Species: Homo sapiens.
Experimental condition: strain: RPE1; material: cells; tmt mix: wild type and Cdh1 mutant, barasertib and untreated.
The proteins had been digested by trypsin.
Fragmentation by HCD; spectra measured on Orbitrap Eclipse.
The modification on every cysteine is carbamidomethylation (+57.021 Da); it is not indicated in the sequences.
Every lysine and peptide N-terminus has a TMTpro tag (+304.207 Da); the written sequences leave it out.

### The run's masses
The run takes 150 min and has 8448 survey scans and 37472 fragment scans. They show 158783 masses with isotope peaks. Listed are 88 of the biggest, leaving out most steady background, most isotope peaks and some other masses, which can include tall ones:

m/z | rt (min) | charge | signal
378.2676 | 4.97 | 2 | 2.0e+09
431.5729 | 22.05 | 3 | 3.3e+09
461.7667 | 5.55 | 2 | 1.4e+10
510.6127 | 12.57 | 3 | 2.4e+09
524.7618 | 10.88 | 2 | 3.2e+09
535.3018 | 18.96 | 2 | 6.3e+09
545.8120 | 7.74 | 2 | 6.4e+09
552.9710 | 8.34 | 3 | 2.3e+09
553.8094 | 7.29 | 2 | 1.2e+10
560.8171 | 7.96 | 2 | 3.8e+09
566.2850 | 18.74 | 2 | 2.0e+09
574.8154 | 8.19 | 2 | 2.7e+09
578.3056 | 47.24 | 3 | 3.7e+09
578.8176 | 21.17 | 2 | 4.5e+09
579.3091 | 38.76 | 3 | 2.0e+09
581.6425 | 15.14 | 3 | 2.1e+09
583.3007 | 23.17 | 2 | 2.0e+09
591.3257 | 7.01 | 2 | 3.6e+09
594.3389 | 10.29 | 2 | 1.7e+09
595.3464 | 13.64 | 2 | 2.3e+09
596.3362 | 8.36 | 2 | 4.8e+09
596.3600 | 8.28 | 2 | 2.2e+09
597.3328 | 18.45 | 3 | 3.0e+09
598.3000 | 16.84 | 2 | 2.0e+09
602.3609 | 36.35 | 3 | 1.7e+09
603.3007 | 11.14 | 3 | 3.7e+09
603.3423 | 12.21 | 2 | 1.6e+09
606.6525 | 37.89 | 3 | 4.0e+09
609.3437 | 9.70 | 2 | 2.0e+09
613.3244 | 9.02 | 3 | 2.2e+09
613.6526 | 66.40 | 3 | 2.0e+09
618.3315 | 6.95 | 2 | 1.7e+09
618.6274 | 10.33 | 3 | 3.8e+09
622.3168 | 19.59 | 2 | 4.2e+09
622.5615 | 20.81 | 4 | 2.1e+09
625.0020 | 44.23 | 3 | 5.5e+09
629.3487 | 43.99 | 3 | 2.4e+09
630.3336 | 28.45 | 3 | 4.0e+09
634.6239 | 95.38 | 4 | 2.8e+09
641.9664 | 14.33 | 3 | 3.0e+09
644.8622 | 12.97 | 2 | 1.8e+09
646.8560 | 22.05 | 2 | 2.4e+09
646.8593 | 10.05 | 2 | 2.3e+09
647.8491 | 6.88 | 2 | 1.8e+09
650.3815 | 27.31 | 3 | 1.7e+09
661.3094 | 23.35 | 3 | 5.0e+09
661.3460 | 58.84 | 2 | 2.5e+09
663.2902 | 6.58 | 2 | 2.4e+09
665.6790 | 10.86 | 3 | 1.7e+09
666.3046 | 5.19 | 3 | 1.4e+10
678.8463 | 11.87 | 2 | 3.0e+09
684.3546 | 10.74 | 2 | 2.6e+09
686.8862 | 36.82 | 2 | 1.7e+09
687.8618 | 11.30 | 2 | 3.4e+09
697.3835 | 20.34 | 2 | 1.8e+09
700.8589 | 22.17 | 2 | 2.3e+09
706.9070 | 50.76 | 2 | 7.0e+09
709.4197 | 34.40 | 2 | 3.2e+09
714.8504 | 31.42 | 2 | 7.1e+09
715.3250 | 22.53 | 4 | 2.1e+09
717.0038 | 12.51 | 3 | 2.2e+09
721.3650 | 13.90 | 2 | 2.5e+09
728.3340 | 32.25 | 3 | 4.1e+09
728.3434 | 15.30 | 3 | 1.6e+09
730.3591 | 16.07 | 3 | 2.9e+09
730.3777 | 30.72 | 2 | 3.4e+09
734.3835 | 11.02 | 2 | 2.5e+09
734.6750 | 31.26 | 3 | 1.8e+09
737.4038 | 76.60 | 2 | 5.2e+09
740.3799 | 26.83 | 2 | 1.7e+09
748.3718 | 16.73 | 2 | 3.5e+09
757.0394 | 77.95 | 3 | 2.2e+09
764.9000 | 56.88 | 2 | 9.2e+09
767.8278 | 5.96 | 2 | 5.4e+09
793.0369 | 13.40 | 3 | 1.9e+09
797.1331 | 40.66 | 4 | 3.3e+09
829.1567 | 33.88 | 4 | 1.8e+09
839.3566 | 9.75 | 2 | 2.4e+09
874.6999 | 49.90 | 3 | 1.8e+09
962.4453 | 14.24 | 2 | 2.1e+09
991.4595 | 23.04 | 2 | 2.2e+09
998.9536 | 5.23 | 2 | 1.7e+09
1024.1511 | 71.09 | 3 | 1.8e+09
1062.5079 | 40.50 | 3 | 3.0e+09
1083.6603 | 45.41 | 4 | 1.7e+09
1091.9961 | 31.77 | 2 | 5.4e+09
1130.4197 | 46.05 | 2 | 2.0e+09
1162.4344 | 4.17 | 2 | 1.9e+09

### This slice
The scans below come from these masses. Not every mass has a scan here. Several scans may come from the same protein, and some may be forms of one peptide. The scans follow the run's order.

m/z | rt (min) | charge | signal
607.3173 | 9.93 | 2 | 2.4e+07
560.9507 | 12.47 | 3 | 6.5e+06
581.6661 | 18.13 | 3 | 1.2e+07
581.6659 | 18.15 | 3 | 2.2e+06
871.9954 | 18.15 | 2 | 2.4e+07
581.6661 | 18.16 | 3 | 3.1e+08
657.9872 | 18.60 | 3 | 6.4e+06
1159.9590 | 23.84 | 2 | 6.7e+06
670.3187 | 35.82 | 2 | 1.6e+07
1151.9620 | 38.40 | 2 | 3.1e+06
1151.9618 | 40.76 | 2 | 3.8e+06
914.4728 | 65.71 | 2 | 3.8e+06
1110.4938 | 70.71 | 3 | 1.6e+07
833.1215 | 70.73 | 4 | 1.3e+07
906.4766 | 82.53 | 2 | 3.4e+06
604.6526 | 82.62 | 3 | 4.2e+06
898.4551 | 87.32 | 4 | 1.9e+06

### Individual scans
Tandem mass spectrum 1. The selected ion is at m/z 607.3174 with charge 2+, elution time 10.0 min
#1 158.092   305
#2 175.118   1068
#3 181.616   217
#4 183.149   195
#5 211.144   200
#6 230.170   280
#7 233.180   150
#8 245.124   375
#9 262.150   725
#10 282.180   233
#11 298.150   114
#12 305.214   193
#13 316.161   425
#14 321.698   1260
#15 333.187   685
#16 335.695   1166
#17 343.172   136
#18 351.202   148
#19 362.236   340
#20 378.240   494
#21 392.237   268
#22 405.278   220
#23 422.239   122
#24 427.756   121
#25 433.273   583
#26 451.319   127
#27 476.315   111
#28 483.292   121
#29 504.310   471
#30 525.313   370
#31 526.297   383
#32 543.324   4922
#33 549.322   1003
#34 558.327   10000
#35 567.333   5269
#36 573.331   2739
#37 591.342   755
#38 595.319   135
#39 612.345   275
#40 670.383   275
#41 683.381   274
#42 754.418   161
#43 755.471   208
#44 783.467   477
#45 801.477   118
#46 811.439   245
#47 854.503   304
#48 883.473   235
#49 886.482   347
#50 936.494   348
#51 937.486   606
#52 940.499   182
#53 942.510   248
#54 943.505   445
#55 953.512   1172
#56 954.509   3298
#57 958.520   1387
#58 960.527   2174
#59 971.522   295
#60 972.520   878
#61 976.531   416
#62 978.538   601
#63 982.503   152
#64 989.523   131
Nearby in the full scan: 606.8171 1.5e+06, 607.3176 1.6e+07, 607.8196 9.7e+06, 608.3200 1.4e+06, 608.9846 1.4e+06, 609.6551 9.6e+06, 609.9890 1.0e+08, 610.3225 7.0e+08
Matched peaks: 175.12 is y(1) +R; 262.15 is y(2) +S; 333.19 is y(3) +A; 543.32 is y(5) +PL; 362.24 is b(1) +G; 433.27 is b(2) +A; 504.31 is b(3) +A; 158.09 is y(1)-17; 245.12 is y(2)-17; 316.16 is y(3)-17; 525.31 is y(5)-18; 526.30 is y(5)-17; 612.35 is y(6)-98; 683.38 is y(7)-98; 754.42 is y(8)-98; 573.33 is b(4)-98; 670.38 is b(5)-98; 783.47 is b(6)-98; 854.50 is b(7)-98; 405.28 is a(2); 476.32 is a(3); 558.33 is precursor-98^2; 183.15 is PL-28 internal; 211.14 is PL internal; 282.18 is PLA internal; 305.21 is tag ion
ID: GAAS[Phospho]PLASR (99%)

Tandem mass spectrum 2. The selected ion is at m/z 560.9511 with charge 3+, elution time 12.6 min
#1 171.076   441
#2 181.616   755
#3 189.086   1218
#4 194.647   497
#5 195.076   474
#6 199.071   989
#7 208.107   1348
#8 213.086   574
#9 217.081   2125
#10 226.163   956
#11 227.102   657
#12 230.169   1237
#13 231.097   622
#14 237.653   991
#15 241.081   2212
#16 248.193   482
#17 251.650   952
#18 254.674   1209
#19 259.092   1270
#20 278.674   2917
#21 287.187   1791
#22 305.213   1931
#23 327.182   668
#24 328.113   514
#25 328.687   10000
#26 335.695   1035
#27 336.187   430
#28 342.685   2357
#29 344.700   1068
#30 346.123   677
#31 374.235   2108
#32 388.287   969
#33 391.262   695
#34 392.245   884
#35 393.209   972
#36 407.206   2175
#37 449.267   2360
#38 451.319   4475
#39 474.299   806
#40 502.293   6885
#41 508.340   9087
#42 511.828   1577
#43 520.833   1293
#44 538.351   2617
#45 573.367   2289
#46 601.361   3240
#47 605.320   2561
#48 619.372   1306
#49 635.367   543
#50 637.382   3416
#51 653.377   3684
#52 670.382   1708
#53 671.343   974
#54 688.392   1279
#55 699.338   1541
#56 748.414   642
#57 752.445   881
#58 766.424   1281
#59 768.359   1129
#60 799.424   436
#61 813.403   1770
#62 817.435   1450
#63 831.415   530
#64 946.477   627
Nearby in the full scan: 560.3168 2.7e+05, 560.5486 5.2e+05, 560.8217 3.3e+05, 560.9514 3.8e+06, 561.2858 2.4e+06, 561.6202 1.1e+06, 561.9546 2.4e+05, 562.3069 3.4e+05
Matched peaks: 451.32 is y(1) +K; 226.16 is y(1)^2; 508.34 is y(2) +G; 254.67 is y(2)^2; 637.38 is y(3) +E; 766.42 is y(4) +E; 605.32 is y(8)^2; 699.34 is b(3) +S[Phospho]QV; 619.37 is y(3)-18; 748.41 is y(4)-18; 502.29 is b(2)-98; 601.36 is b(3)-98; 688.39 is b(4)-98; 768.36 is b(4)-18; 817.44 is b(5)-98; 946.48 is b(6)-98; 671.34 is a(3); 328.11 is SEE-18 internal; 346.12 is SEE internal; 305.21 is tag ion
ID: S[Phospho]QVSEEEGK (99%)

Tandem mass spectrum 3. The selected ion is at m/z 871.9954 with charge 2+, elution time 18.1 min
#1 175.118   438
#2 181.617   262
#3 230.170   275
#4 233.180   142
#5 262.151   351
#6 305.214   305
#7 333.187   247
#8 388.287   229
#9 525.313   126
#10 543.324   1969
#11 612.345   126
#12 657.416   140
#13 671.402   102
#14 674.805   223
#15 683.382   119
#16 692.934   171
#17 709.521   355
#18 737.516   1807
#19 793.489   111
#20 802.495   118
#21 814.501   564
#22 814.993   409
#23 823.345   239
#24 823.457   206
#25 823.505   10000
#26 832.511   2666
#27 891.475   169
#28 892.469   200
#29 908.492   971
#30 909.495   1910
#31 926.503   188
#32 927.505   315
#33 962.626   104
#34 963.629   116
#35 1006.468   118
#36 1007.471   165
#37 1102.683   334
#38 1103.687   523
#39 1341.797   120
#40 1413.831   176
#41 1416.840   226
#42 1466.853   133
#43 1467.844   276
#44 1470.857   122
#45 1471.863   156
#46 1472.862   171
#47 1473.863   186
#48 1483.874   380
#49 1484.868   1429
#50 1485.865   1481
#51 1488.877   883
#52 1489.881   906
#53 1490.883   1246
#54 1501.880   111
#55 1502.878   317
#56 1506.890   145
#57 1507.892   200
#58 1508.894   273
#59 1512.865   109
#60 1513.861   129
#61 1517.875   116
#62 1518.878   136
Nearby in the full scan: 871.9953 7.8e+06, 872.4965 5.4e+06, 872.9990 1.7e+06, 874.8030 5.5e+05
Relative to scan 1, this peptide measures about 529.36 Da heavier. Recurring here: that scan's y(1), y(2), y(3) and y(5). Shifted by that mass: that scan's b(2) to 962.63 (b(4) here).
Matched peaks: 175.12 is y(1) +R; 262.15 is y(2) +S; 333.19 is y(3) +A; 543.32 is y(5) +PL; 1006.47 is y(10); 737.52 is b(1) +K; 962.63 is b(4) +PGA; 525.31 is y(5)-18; 612.35 is y(6)-98; 683.38 is y(7)-98; 908.49 is y(10)-98; 1102.68 is b(6)-98; 709.52 is a(1); 305.21 is tag ion; 963.63 is b(4) iso1
ID: KPGAAS[Phospho]PLASR (99%)

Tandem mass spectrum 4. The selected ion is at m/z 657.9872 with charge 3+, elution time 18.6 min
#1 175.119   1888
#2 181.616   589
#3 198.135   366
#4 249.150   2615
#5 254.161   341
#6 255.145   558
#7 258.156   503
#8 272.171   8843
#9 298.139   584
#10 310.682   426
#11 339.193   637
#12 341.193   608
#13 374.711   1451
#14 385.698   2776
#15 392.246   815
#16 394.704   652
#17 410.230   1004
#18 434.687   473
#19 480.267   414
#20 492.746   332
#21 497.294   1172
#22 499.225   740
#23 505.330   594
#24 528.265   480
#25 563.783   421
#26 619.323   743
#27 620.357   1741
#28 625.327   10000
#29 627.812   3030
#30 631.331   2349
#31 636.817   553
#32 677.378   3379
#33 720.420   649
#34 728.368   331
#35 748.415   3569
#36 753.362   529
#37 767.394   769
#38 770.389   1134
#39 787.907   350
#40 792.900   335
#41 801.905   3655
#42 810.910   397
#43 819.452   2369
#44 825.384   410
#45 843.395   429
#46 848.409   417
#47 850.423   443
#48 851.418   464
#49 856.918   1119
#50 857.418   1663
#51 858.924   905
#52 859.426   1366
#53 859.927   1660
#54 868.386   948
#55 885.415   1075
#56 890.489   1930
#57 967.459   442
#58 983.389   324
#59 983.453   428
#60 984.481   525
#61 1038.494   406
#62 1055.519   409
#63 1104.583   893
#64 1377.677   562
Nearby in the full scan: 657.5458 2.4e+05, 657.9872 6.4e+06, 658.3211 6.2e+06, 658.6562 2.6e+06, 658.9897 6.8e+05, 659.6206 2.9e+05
Matched peaks: 175.12 is y(1) +R; 272.17 is y(2) +P; 298.14 is y(4)^2 +RS[Phospho]; 434.69 is y(7)^2 +SAD; 983.39 is y(8) +D; 392.25 is b(1) +S; 505.33 is b(2) +L; 620.36 is b(3) +D; 677.38 is b(4) +G; 748.42 is b(5) +A; 819.45 is b(6) +A; 890.49 is b(7) +A; 1104.58 is b(9) +VD; 1377.68 is b(12) +SAD; 767.39 is b(13)^2 +R; 254.16 is y(2)-18; 255.15 is y(2)-17; 341.19 is y(3)-98; 497.29 is y(4)-98; 249.15 is y(4)-98^2; 770.39 is y(7)-98; 385.70 is y(7)-98^2; 885.42 is y(8)-98; 984.48 is y(9)-98; 492.75 is y(9)-98^2; 1055.52 is y(10)-98; 528.27 is y(10)-98^2; 563.78 is y(11)-98^2; 627.81 is y(13)-98^2; 801.91 is b(14)-98^2; 850.42 is b(15)-98^2; 720.42 is a(5); 625.33 is precursor-98^3
ID: SLDGAAAVDSADRS[Phospho]PR (99%)

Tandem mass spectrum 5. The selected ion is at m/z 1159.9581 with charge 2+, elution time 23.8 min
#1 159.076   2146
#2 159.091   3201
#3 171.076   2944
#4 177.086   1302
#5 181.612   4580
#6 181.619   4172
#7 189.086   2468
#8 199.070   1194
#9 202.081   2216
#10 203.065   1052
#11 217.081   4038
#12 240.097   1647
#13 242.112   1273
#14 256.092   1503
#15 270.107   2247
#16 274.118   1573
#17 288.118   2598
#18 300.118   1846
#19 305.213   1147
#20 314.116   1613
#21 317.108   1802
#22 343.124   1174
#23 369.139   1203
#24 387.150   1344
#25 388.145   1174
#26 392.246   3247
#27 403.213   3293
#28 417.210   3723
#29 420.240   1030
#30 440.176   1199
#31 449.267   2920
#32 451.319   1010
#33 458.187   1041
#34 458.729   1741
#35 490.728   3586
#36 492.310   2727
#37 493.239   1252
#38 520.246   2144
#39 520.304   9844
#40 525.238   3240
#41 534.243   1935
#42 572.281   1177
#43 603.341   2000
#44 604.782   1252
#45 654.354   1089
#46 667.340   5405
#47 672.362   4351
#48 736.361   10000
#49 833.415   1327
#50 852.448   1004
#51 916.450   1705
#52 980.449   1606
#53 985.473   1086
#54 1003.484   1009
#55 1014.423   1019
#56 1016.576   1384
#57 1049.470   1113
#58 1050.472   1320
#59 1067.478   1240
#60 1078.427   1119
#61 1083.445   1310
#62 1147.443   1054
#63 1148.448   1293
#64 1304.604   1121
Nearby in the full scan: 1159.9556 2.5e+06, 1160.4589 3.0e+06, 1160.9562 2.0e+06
Matched peaks: 177.09 is y(2) +AS; 392.25 is b(1) +S; 449.27 is b(2) +G; 520.30 is b(3) +A; 667.34 is b(4) +M[Oxidation]; 1078.43 is b(7) +S[Phospho]PM[Oxidation]; 159.08 is y(2)-18; 288.12 is y(3)-18; 603.34 is b(4)-64; 736.36 is b(5)-98; 833.42 is b(6)-98; 980.45 is b(7)-98; 1014.42 is b(7)-64; 1067.48 is b(8)-98; 1147.44 is b(8)-18; 492.31 is a(3); 317.11 is NSD internal; 388.15 is NSDA internal; 159.09 is immonium W; 305.21 is tag ion; 1148.45 is b(8)-18 iso1
ID: SGAM[Oxidation]S[Phospho]PM[Oxidation]SWNSDASTSEAS (99%)

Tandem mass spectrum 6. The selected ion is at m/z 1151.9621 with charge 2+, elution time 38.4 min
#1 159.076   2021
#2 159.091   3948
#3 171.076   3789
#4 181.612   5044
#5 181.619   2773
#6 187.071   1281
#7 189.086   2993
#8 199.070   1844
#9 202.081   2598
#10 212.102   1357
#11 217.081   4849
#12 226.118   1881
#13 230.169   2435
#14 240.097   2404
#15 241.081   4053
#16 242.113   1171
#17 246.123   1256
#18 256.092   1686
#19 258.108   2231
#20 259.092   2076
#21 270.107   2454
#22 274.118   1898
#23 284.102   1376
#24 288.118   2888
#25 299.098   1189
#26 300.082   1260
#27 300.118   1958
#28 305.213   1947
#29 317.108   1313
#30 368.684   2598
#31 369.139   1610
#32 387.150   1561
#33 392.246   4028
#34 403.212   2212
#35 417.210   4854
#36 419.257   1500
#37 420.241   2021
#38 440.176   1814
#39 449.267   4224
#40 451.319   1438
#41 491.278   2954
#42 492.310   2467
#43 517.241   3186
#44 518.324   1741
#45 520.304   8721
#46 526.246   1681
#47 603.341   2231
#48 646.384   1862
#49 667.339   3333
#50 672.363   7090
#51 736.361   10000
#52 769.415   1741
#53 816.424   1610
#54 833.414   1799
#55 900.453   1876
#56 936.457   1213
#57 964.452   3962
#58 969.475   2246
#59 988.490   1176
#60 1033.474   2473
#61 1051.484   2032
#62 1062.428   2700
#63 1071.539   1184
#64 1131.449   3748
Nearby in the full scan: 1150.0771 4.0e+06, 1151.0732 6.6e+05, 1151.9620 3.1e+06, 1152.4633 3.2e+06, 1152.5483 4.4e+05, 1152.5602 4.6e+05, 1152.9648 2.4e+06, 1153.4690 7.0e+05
Relative to scan 5, this peptide measures about 15.99 Da lighter. The peaks in common include that scan's b(1), b(2), b(3) and b(4). Shifted by that mass: scan 5's b(7) to 1062.43.
Matched peaks: 392.25 is b(1) +S; 449.27 is b(2) +G; 520.30 is b(3) +A; 667.34 is b(4) +M[Oxidation]; 1062.43 is b(7) +S[Phospho]PM; 159.08 is y(2)-18; 288.12 is y(3)-18; 603.34 is b(4)-64; 736.36 is b(5)-98; 833.41 is b(6)-98; 964.45 is b(7)-98; 1051.48 is b(8)-98; 1131.45 is b(8)-18; 492.31 is a(3); 299.10 is NSD-18 internal; 317.11 is NSD internal; 159.09 is immonium W; 305.21 is tag ion
ID: SGAM[Oxidation]S[Phospho]PMSWNSDASTSEAS (90%)

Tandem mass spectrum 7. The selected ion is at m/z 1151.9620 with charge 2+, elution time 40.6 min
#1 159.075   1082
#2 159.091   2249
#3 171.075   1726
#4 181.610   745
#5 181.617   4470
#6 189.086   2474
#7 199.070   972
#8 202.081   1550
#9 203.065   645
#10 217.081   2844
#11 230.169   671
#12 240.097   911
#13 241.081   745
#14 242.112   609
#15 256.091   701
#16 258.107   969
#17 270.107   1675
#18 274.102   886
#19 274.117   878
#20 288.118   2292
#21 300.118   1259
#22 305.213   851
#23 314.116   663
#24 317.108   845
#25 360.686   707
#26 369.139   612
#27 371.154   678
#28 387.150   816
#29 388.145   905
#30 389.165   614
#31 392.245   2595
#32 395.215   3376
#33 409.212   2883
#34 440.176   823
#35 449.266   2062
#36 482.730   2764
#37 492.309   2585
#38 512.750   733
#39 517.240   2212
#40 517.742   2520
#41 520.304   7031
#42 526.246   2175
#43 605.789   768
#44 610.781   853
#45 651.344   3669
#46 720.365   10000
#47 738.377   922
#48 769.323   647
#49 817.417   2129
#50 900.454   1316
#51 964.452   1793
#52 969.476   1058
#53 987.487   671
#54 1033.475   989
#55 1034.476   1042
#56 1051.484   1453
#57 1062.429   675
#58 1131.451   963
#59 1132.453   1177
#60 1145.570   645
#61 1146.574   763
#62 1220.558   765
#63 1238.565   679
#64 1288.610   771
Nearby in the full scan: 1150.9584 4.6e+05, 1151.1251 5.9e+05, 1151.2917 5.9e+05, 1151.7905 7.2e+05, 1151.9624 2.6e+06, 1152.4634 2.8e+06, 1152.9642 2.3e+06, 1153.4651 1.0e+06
Same precursor as scan 6, but 2 min later. A modification may sit on another residue here, which would move the fragments between the two sites. Shared peaks include scan 6's b(1), b(2), b(3) and b(7).
Matched peaks: 392.25 is b(1) +S; 449.27 is b(2) +G; 520.30 is b(3) +A; 651.34 is b(4) +M; 1062.43 is b(7) +S[Phospho]PM[Oxidation]; 159.08 is y(2)-18; 288.12 is y(3)-18; 720.37 is b(5)-98; 817.42 is b(6)-98; 964.45 is b(7)-98; 1051.48 is b(8)-98; 1131.45 is b(8)-18; 492.31 is a(3); 256.09 is SDA-18 internal; 274.10 is SDA internal; 317.11 is NSD internal; 388.15 is NSDA internal; 389.17 is TSEA internal; 159.09 is immonium W; 305.21 is tag ion; 1132.45 is b(8)-18 iso1
ID: SGAMS[Phospho]PM[Oxidation]SWNSDASTSEAS (90%)

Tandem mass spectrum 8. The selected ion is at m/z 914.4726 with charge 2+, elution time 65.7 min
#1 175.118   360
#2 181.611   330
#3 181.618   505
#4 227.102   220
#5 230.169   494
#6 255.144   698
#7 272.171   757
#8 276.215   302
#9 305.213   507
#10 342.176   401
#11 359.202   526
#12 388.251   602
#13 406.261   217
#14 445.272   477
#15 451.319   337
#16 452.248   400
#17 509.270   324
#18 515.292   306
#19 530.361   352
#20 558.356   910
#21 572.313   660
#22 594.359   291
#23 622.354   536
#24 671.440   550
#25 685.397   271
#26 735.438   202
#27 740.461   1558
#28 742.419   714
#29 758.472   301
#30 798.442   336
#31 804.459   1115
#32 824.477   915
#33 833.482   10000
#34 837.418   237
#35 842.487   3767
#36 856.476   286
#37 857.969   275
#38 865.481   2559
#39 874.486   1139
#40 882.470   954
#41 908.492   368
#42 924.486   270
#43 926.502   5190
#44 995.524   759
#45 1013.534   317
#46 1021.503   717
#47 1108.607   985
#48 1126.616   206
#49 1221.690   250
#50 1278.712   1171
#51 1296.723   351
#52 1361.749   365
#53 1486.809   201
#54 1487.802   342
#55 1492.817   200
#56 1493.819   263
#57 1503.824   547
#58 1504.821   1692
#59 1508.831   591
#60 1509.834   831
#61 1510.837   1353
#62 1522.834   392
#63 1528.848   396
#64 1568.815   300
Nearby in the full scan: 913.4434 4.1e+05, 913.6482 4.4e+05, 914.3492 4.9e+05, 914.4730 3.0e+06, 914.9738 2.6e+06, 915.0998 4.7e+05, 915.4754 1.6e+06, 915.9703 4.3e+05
Matched peaks: 175.12 is y(1) +R; 272.17 is y(2) +P; 359.20 is y(3) +S; 515.29 is y(5) +GV; 572.31 is y(6) +G; 685.40 is y(7) +I; 742.42 is y(8) +G; 926.50 is y(10) +PS; 452.25 is b(1) +M[Oxidation]; 509.27 is b(2) +G; 622.35 is b(3) +L; 735.44 is b(4) +L; 255.14 is y(2)-17; 342.18 is y(3)-17; 908.49 is y(10)-18; 995.52 is y(11)-98; 1108.61 is y(12)-98; 1221.69 is y(13)-98; 1278.71 is y(14)-98; 445.27 is b(2)-64; 558.36 is b(3)-64; 671.44 is b(4)-64; 804.46 is b(5)-98; 594.36 is a(3); 865.48 is precursor-98^2; 882.47 is precursor-64^2; 305.21 is tag ion
ID: M[Oxidation]GLLS[Phospho]PSGIGGVSPR (99%)

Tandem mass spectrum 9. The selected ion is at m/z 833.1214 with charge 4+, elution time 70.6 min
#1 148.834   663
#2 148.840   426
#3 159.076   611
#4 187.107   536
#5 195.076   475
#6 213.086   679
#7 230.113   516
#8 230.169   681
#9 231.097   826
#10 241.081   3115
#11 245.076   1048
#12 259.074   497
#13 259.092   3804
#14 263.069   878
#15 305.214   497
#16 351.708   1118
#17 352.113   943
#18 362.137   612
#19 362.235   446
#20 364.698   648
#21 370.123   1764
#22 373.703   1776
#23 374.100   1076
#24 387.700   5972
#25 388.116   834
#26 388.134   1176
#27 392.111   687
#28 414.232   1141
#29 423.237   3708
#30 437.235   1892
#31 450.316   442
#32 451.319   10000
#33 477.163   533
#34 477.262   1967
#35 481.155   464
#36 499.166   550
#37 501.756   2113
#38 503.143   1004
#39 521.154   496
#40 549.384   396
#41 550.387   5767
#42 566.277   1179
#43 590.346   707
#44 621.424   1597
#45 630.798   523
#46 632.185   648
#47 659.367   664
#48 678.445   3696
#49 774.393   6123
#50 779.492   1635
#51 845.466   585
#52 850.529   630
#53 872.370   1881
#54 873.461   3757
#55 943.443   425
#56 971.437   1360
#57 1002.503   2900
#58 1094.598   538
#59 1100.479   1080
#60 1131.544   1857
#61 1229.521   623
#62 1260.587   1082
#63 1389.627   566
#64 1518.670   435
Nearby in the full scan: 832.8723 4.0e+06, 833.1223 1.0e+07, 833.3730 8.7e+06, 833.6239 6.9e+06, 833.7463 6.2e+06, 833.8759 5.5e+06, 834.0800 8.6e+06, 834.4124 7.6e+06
Matched peaks: 451.32 is y(1) +K; 550.39 is y(2) +V; 621.42 is y(3) +A; 678.45 is y(4) +G; 779.49 is y(5) +T; 850.53 is y(6) +A; 1094.60 is y(8) +DE; 362.24 is b(1) +G; 477.26 is b(2) +D; 590.35 is b(3) +L; 872.37 is b(5) +S[Phospho]D; 971.44 is b(6) +V; 1100.48 is b(7) +E; 1229.52 is b(8) +E; 659.37 is b(4)-98; 774.39 is b(5)-98; 873.46 is b(6)-98; 1002.50 is b(7)-98; 1131.54 is b(8)-98; 1260.59 is b(9)-98; 1389.63 is b(10)-98; 1518.67 is b(11)-98; 943.44 is a(6); 159.08 is TG internal; 230.11 is ATG internal; 231.10 is EE-28 internal; 241.08 is EE-18 internal; 245.08 is DE internal; 259.09 is EE internal; 263.07 is M[Oxidation]D internal; 362.14 is M[Oxidation]DV internal; 370.12 is EEE-18 internal; 374.10 is EM[Oxidation]D-18 internal; 388.13 is EEE internal; 392.11 is EM[Oxidation]D internal; 477.16 is M[Oxidation]DVD internal; 521.15 is EEM[Oxidation]D internal; 305.21 is tag ion
ID: GDLS[Phospho]DVEEEEEEEM[Oxidation]DVDEATGAVK (99%)

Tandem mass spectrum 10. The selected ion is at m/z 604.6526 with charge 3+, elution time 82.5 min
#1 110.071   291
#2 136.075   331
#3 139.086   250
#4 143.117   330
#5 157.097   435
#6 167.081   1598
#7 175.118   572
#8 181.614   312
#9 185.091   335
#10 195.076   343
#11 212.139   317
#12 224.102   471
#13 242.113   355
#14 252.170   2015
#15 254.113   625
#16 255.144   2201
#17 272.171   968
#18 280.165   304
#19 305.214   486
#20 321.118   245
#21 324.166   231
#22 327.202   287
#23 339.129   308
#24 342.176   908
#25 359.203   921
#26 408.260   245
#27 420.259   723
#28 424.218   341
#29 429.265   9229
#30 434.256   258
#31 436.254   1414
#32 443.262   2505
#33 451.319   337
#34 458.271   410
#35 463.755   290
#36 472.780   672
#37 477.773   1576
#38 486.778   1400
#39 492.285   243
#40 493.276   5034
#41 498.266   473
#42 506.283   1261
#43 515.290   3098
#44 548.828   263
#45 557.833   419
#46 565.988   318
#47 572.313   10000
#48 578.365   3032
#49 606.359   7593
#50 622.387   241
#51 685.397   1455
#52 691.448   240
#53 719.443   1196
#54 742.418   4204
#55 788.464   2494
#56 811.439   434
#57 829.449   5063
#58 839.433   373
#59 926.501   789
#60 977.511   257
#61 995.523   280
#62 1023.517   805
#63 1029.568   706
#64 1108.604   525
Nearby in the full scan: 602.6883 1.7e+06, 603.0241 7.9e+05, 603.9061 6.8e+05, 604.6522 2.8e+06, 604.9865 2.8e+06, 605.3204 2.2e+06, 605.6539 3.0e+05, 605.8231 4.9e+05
Compared with scan 8, this peptide measures about 15.99 Da lighter. Recurring here: that scan's y(1), y(2), y(3), y(5), y(6), y(7), y(8) and y(10). Shifted by that mass: that scan's b(1) to 436.25, b(2) to 493.28, b(3) to 606.36, b(4) to 719.44.
Matched peaks: 175.12 is y(1) +R; 272.17 is y(2) +P; 359.20 is y(3) +S; 458.27 is y(4) +V; 515.29 is y(5) +G; 572.31 is y(6) +G; 685.40 is y(7) +I; 742.42 is y(8) +G; 829.45 is y(9) +S; 926.50 is y(10) +P; 463.76 is y(10)^2; 436.25 is b(1) +M; 493.28 is b(2) +G; 606.36 is b(3) +L; 719.44 is b(4) +L; 255.14 is y(2)-17; 342.18 is y(3)-17; 498.27 is y(5)-17; 811.44 is y(9)-18; 995.52 is y(11)-98; 1108.60 is y(12)-98; 788.46 is b(5)-98; 1029.57 is b(8)-98; 408.26 is a(1); 578.37 is a(3); 691.45 is a(4); 157.10 is GV internal; 167.08 is PS-18 internal; 185.09 is PS internal; 224.10 is PSG-18 internal; 242.11 is PSG internal; 327.20 is IGGV internal; 305.21 is tag ion
ID: MGLLS[Phospho]PSGIGGVSPR (99%)

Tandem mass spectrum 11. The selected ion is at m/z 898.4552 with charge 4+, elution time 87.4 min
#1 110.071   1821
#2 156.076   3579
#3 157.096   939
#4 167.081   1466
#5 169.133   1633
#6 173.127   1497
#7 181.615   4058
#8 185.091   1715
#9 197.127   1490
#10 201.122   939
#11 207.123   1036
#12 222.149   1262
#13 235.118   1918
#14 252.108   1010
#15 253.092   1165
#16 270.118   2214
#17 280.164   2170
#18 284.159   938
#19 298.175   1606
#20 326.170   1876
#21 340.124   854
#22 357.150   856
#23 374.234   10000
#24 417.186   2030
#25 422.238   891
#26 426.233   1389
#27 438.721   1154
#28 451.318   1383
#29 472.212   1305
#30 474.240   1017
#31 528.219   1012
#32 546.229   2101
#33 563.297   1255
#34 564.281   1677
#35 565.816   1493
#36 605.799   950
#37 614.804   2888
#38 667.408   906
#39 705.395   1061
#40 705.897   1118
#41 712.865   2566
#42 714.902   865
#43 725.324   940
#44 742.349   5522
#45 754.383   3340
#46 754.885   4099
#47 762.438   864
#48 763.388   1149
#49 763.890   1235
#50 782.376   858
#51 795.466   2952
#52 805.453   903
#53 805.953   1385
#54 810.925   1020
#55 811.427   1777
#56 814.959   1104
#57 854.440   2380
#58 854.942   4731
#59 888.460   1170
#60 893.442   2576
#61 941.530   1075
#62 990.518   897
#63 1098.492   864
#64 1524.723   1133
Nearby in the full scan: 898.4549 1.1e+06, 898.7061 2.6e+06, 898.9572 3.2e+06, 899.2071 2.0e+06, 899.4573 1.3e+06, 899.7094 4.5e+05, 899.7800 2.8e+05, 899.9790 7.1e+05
Matched peaks: 156.08 is y(1) +H; 270.12 is y(2) +N; 417.19 is y(3) +F; 546.23 is y(4) +E; 742.35 is y(6) +PV; 1098.49 is y(9) +NNQ; 472.21 is b(1) +S[Phospho]; 893.44 is b(5); 564.28 is b(7)^2 +PH; 614.80 is b(8)^2 +T; 712.87 is b(10)^2 +PV; 763.39 is b(11)^2 +T; 252.11 is y(2)-18; 253.09 is y(2)-17; 528.22 is y(4)-18; 725.32 is y(6)-17; 667.41 is b(4)-98; 795.47 is b(5)-98; 565.82 is b(8)-98^2; 605.80 is b(8)-18^2; 754.38 is b(11)-18^2; 810.93 is b(12)-18^2; 854.44 is b(13)-18^2; 157.10 is PS-28 internal; 167.08 is PS-18 internal; 169.13 is PV-28 internal; 173.13 is VT-28 internal; 185.09 is PS internal; 197.13 is PV internal; 201.12 is VT internal; 207.12 is PH-28 internal; 235.12 is PH internal; 280.16 is TPV-18 internal; 298.18 is TPV internal; 326.17 is PVE internal; 357.15 is QNN internal; 422.24 is PPVQ internal; 426.23 is PSLQ internal; 110.07 is immonium H; 754.89 is b(11)-18^2 iso1; 763.89 is b(11)^2 iso1; 811.43 is b(12)-18^2 iso1; 854.94 is b(13)-18^2 iso1
ID: S[Phospho]PPVQPHTPVTISLGTAPSLQNNQPVEFNH (90%)

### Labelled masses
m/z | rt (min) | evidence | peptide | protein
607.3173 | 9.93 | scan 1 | GAAS[Phospho]PLASR | PCDHGC3
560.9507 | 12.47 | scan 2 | S[Phospho]QVSEEEGK | EPB41
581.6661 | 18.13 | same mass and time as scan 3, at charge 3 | KPGAAS[Phospho]PLASR | PCDHGC3
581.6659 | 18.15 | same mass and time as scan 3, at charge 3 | KPGAAS[Phospho]PLASR | PCDHGC3
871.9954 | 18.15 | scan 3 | KPGAAS[Phospho]PLASR | PCDHGC3
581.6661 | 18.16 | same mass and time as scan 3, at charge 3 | KPGAAS[Phospho]PLASR | PCDHGC3
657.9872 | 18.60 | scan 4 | SLDGAAAVDSADRS[Phospho]PR | EPB41
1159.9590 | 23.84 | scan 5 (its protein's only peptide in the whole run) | SGAM[Oxidation]S[Phospho]PM[Oxidation]SWNSDASTSEAS | FADD (rests on one peptide)
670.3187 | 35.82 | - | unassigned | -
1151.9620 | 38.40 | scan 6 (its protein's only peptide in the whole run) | SGAM[Oxidation]S[Phospho]PMSWNSDASTSEAS | FADD (rests on one peptide)
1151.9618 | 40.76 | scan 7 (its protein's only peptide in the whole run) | SGAMS[Phospho]PM[Oxidation]SWNSDASTSEAS | FADD (rests on one peptide)
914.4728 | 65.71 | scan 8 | M[Oxidation]GLLS[Phospho]PSGIGGVSPR | SAMD4B
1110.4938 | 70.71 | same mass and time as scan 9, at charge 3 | GDLS[Phospho]DVEEEEEEEM[Oxidation]DVDEATGAVK | SIN3A
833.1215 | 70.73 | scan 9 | GDLS[Phospho]DVEEEEEEEM[Oxidation]DVDEATGAVK | SIN3A
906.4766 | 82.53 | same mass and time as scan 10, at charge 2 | MGLLS[Phospho]PSGIGGVSPR | SAMD4B
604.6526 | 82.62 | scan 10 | MGLLS[Phospho]PSGIGGVSPR | SAMD4B
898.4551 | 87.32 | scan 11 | S[Phospho]PPVQPHTPVTISLGTAPSLQNNQPVEFNH | SIN3A

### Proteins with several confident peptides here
- Scans 1 and 3: 2 peptides of Protocadherin gamma-C3 (PCDHGC3, Q9UN70). These scans cover residues 775-785 of its 934 residues.
- Scans 2 and 4: 2 peptides of Protein 4.1 (EPB41, P11171). These scans cover residues 92-100 and 542-557 of its 864 residues.
- Scans 9 and 11: 2 peptides of Paired amphipathic helix protein Sin3a (SIN3A, Q96ST3). These scans cover residues 277-306 and 829-852 of its 1273 residues.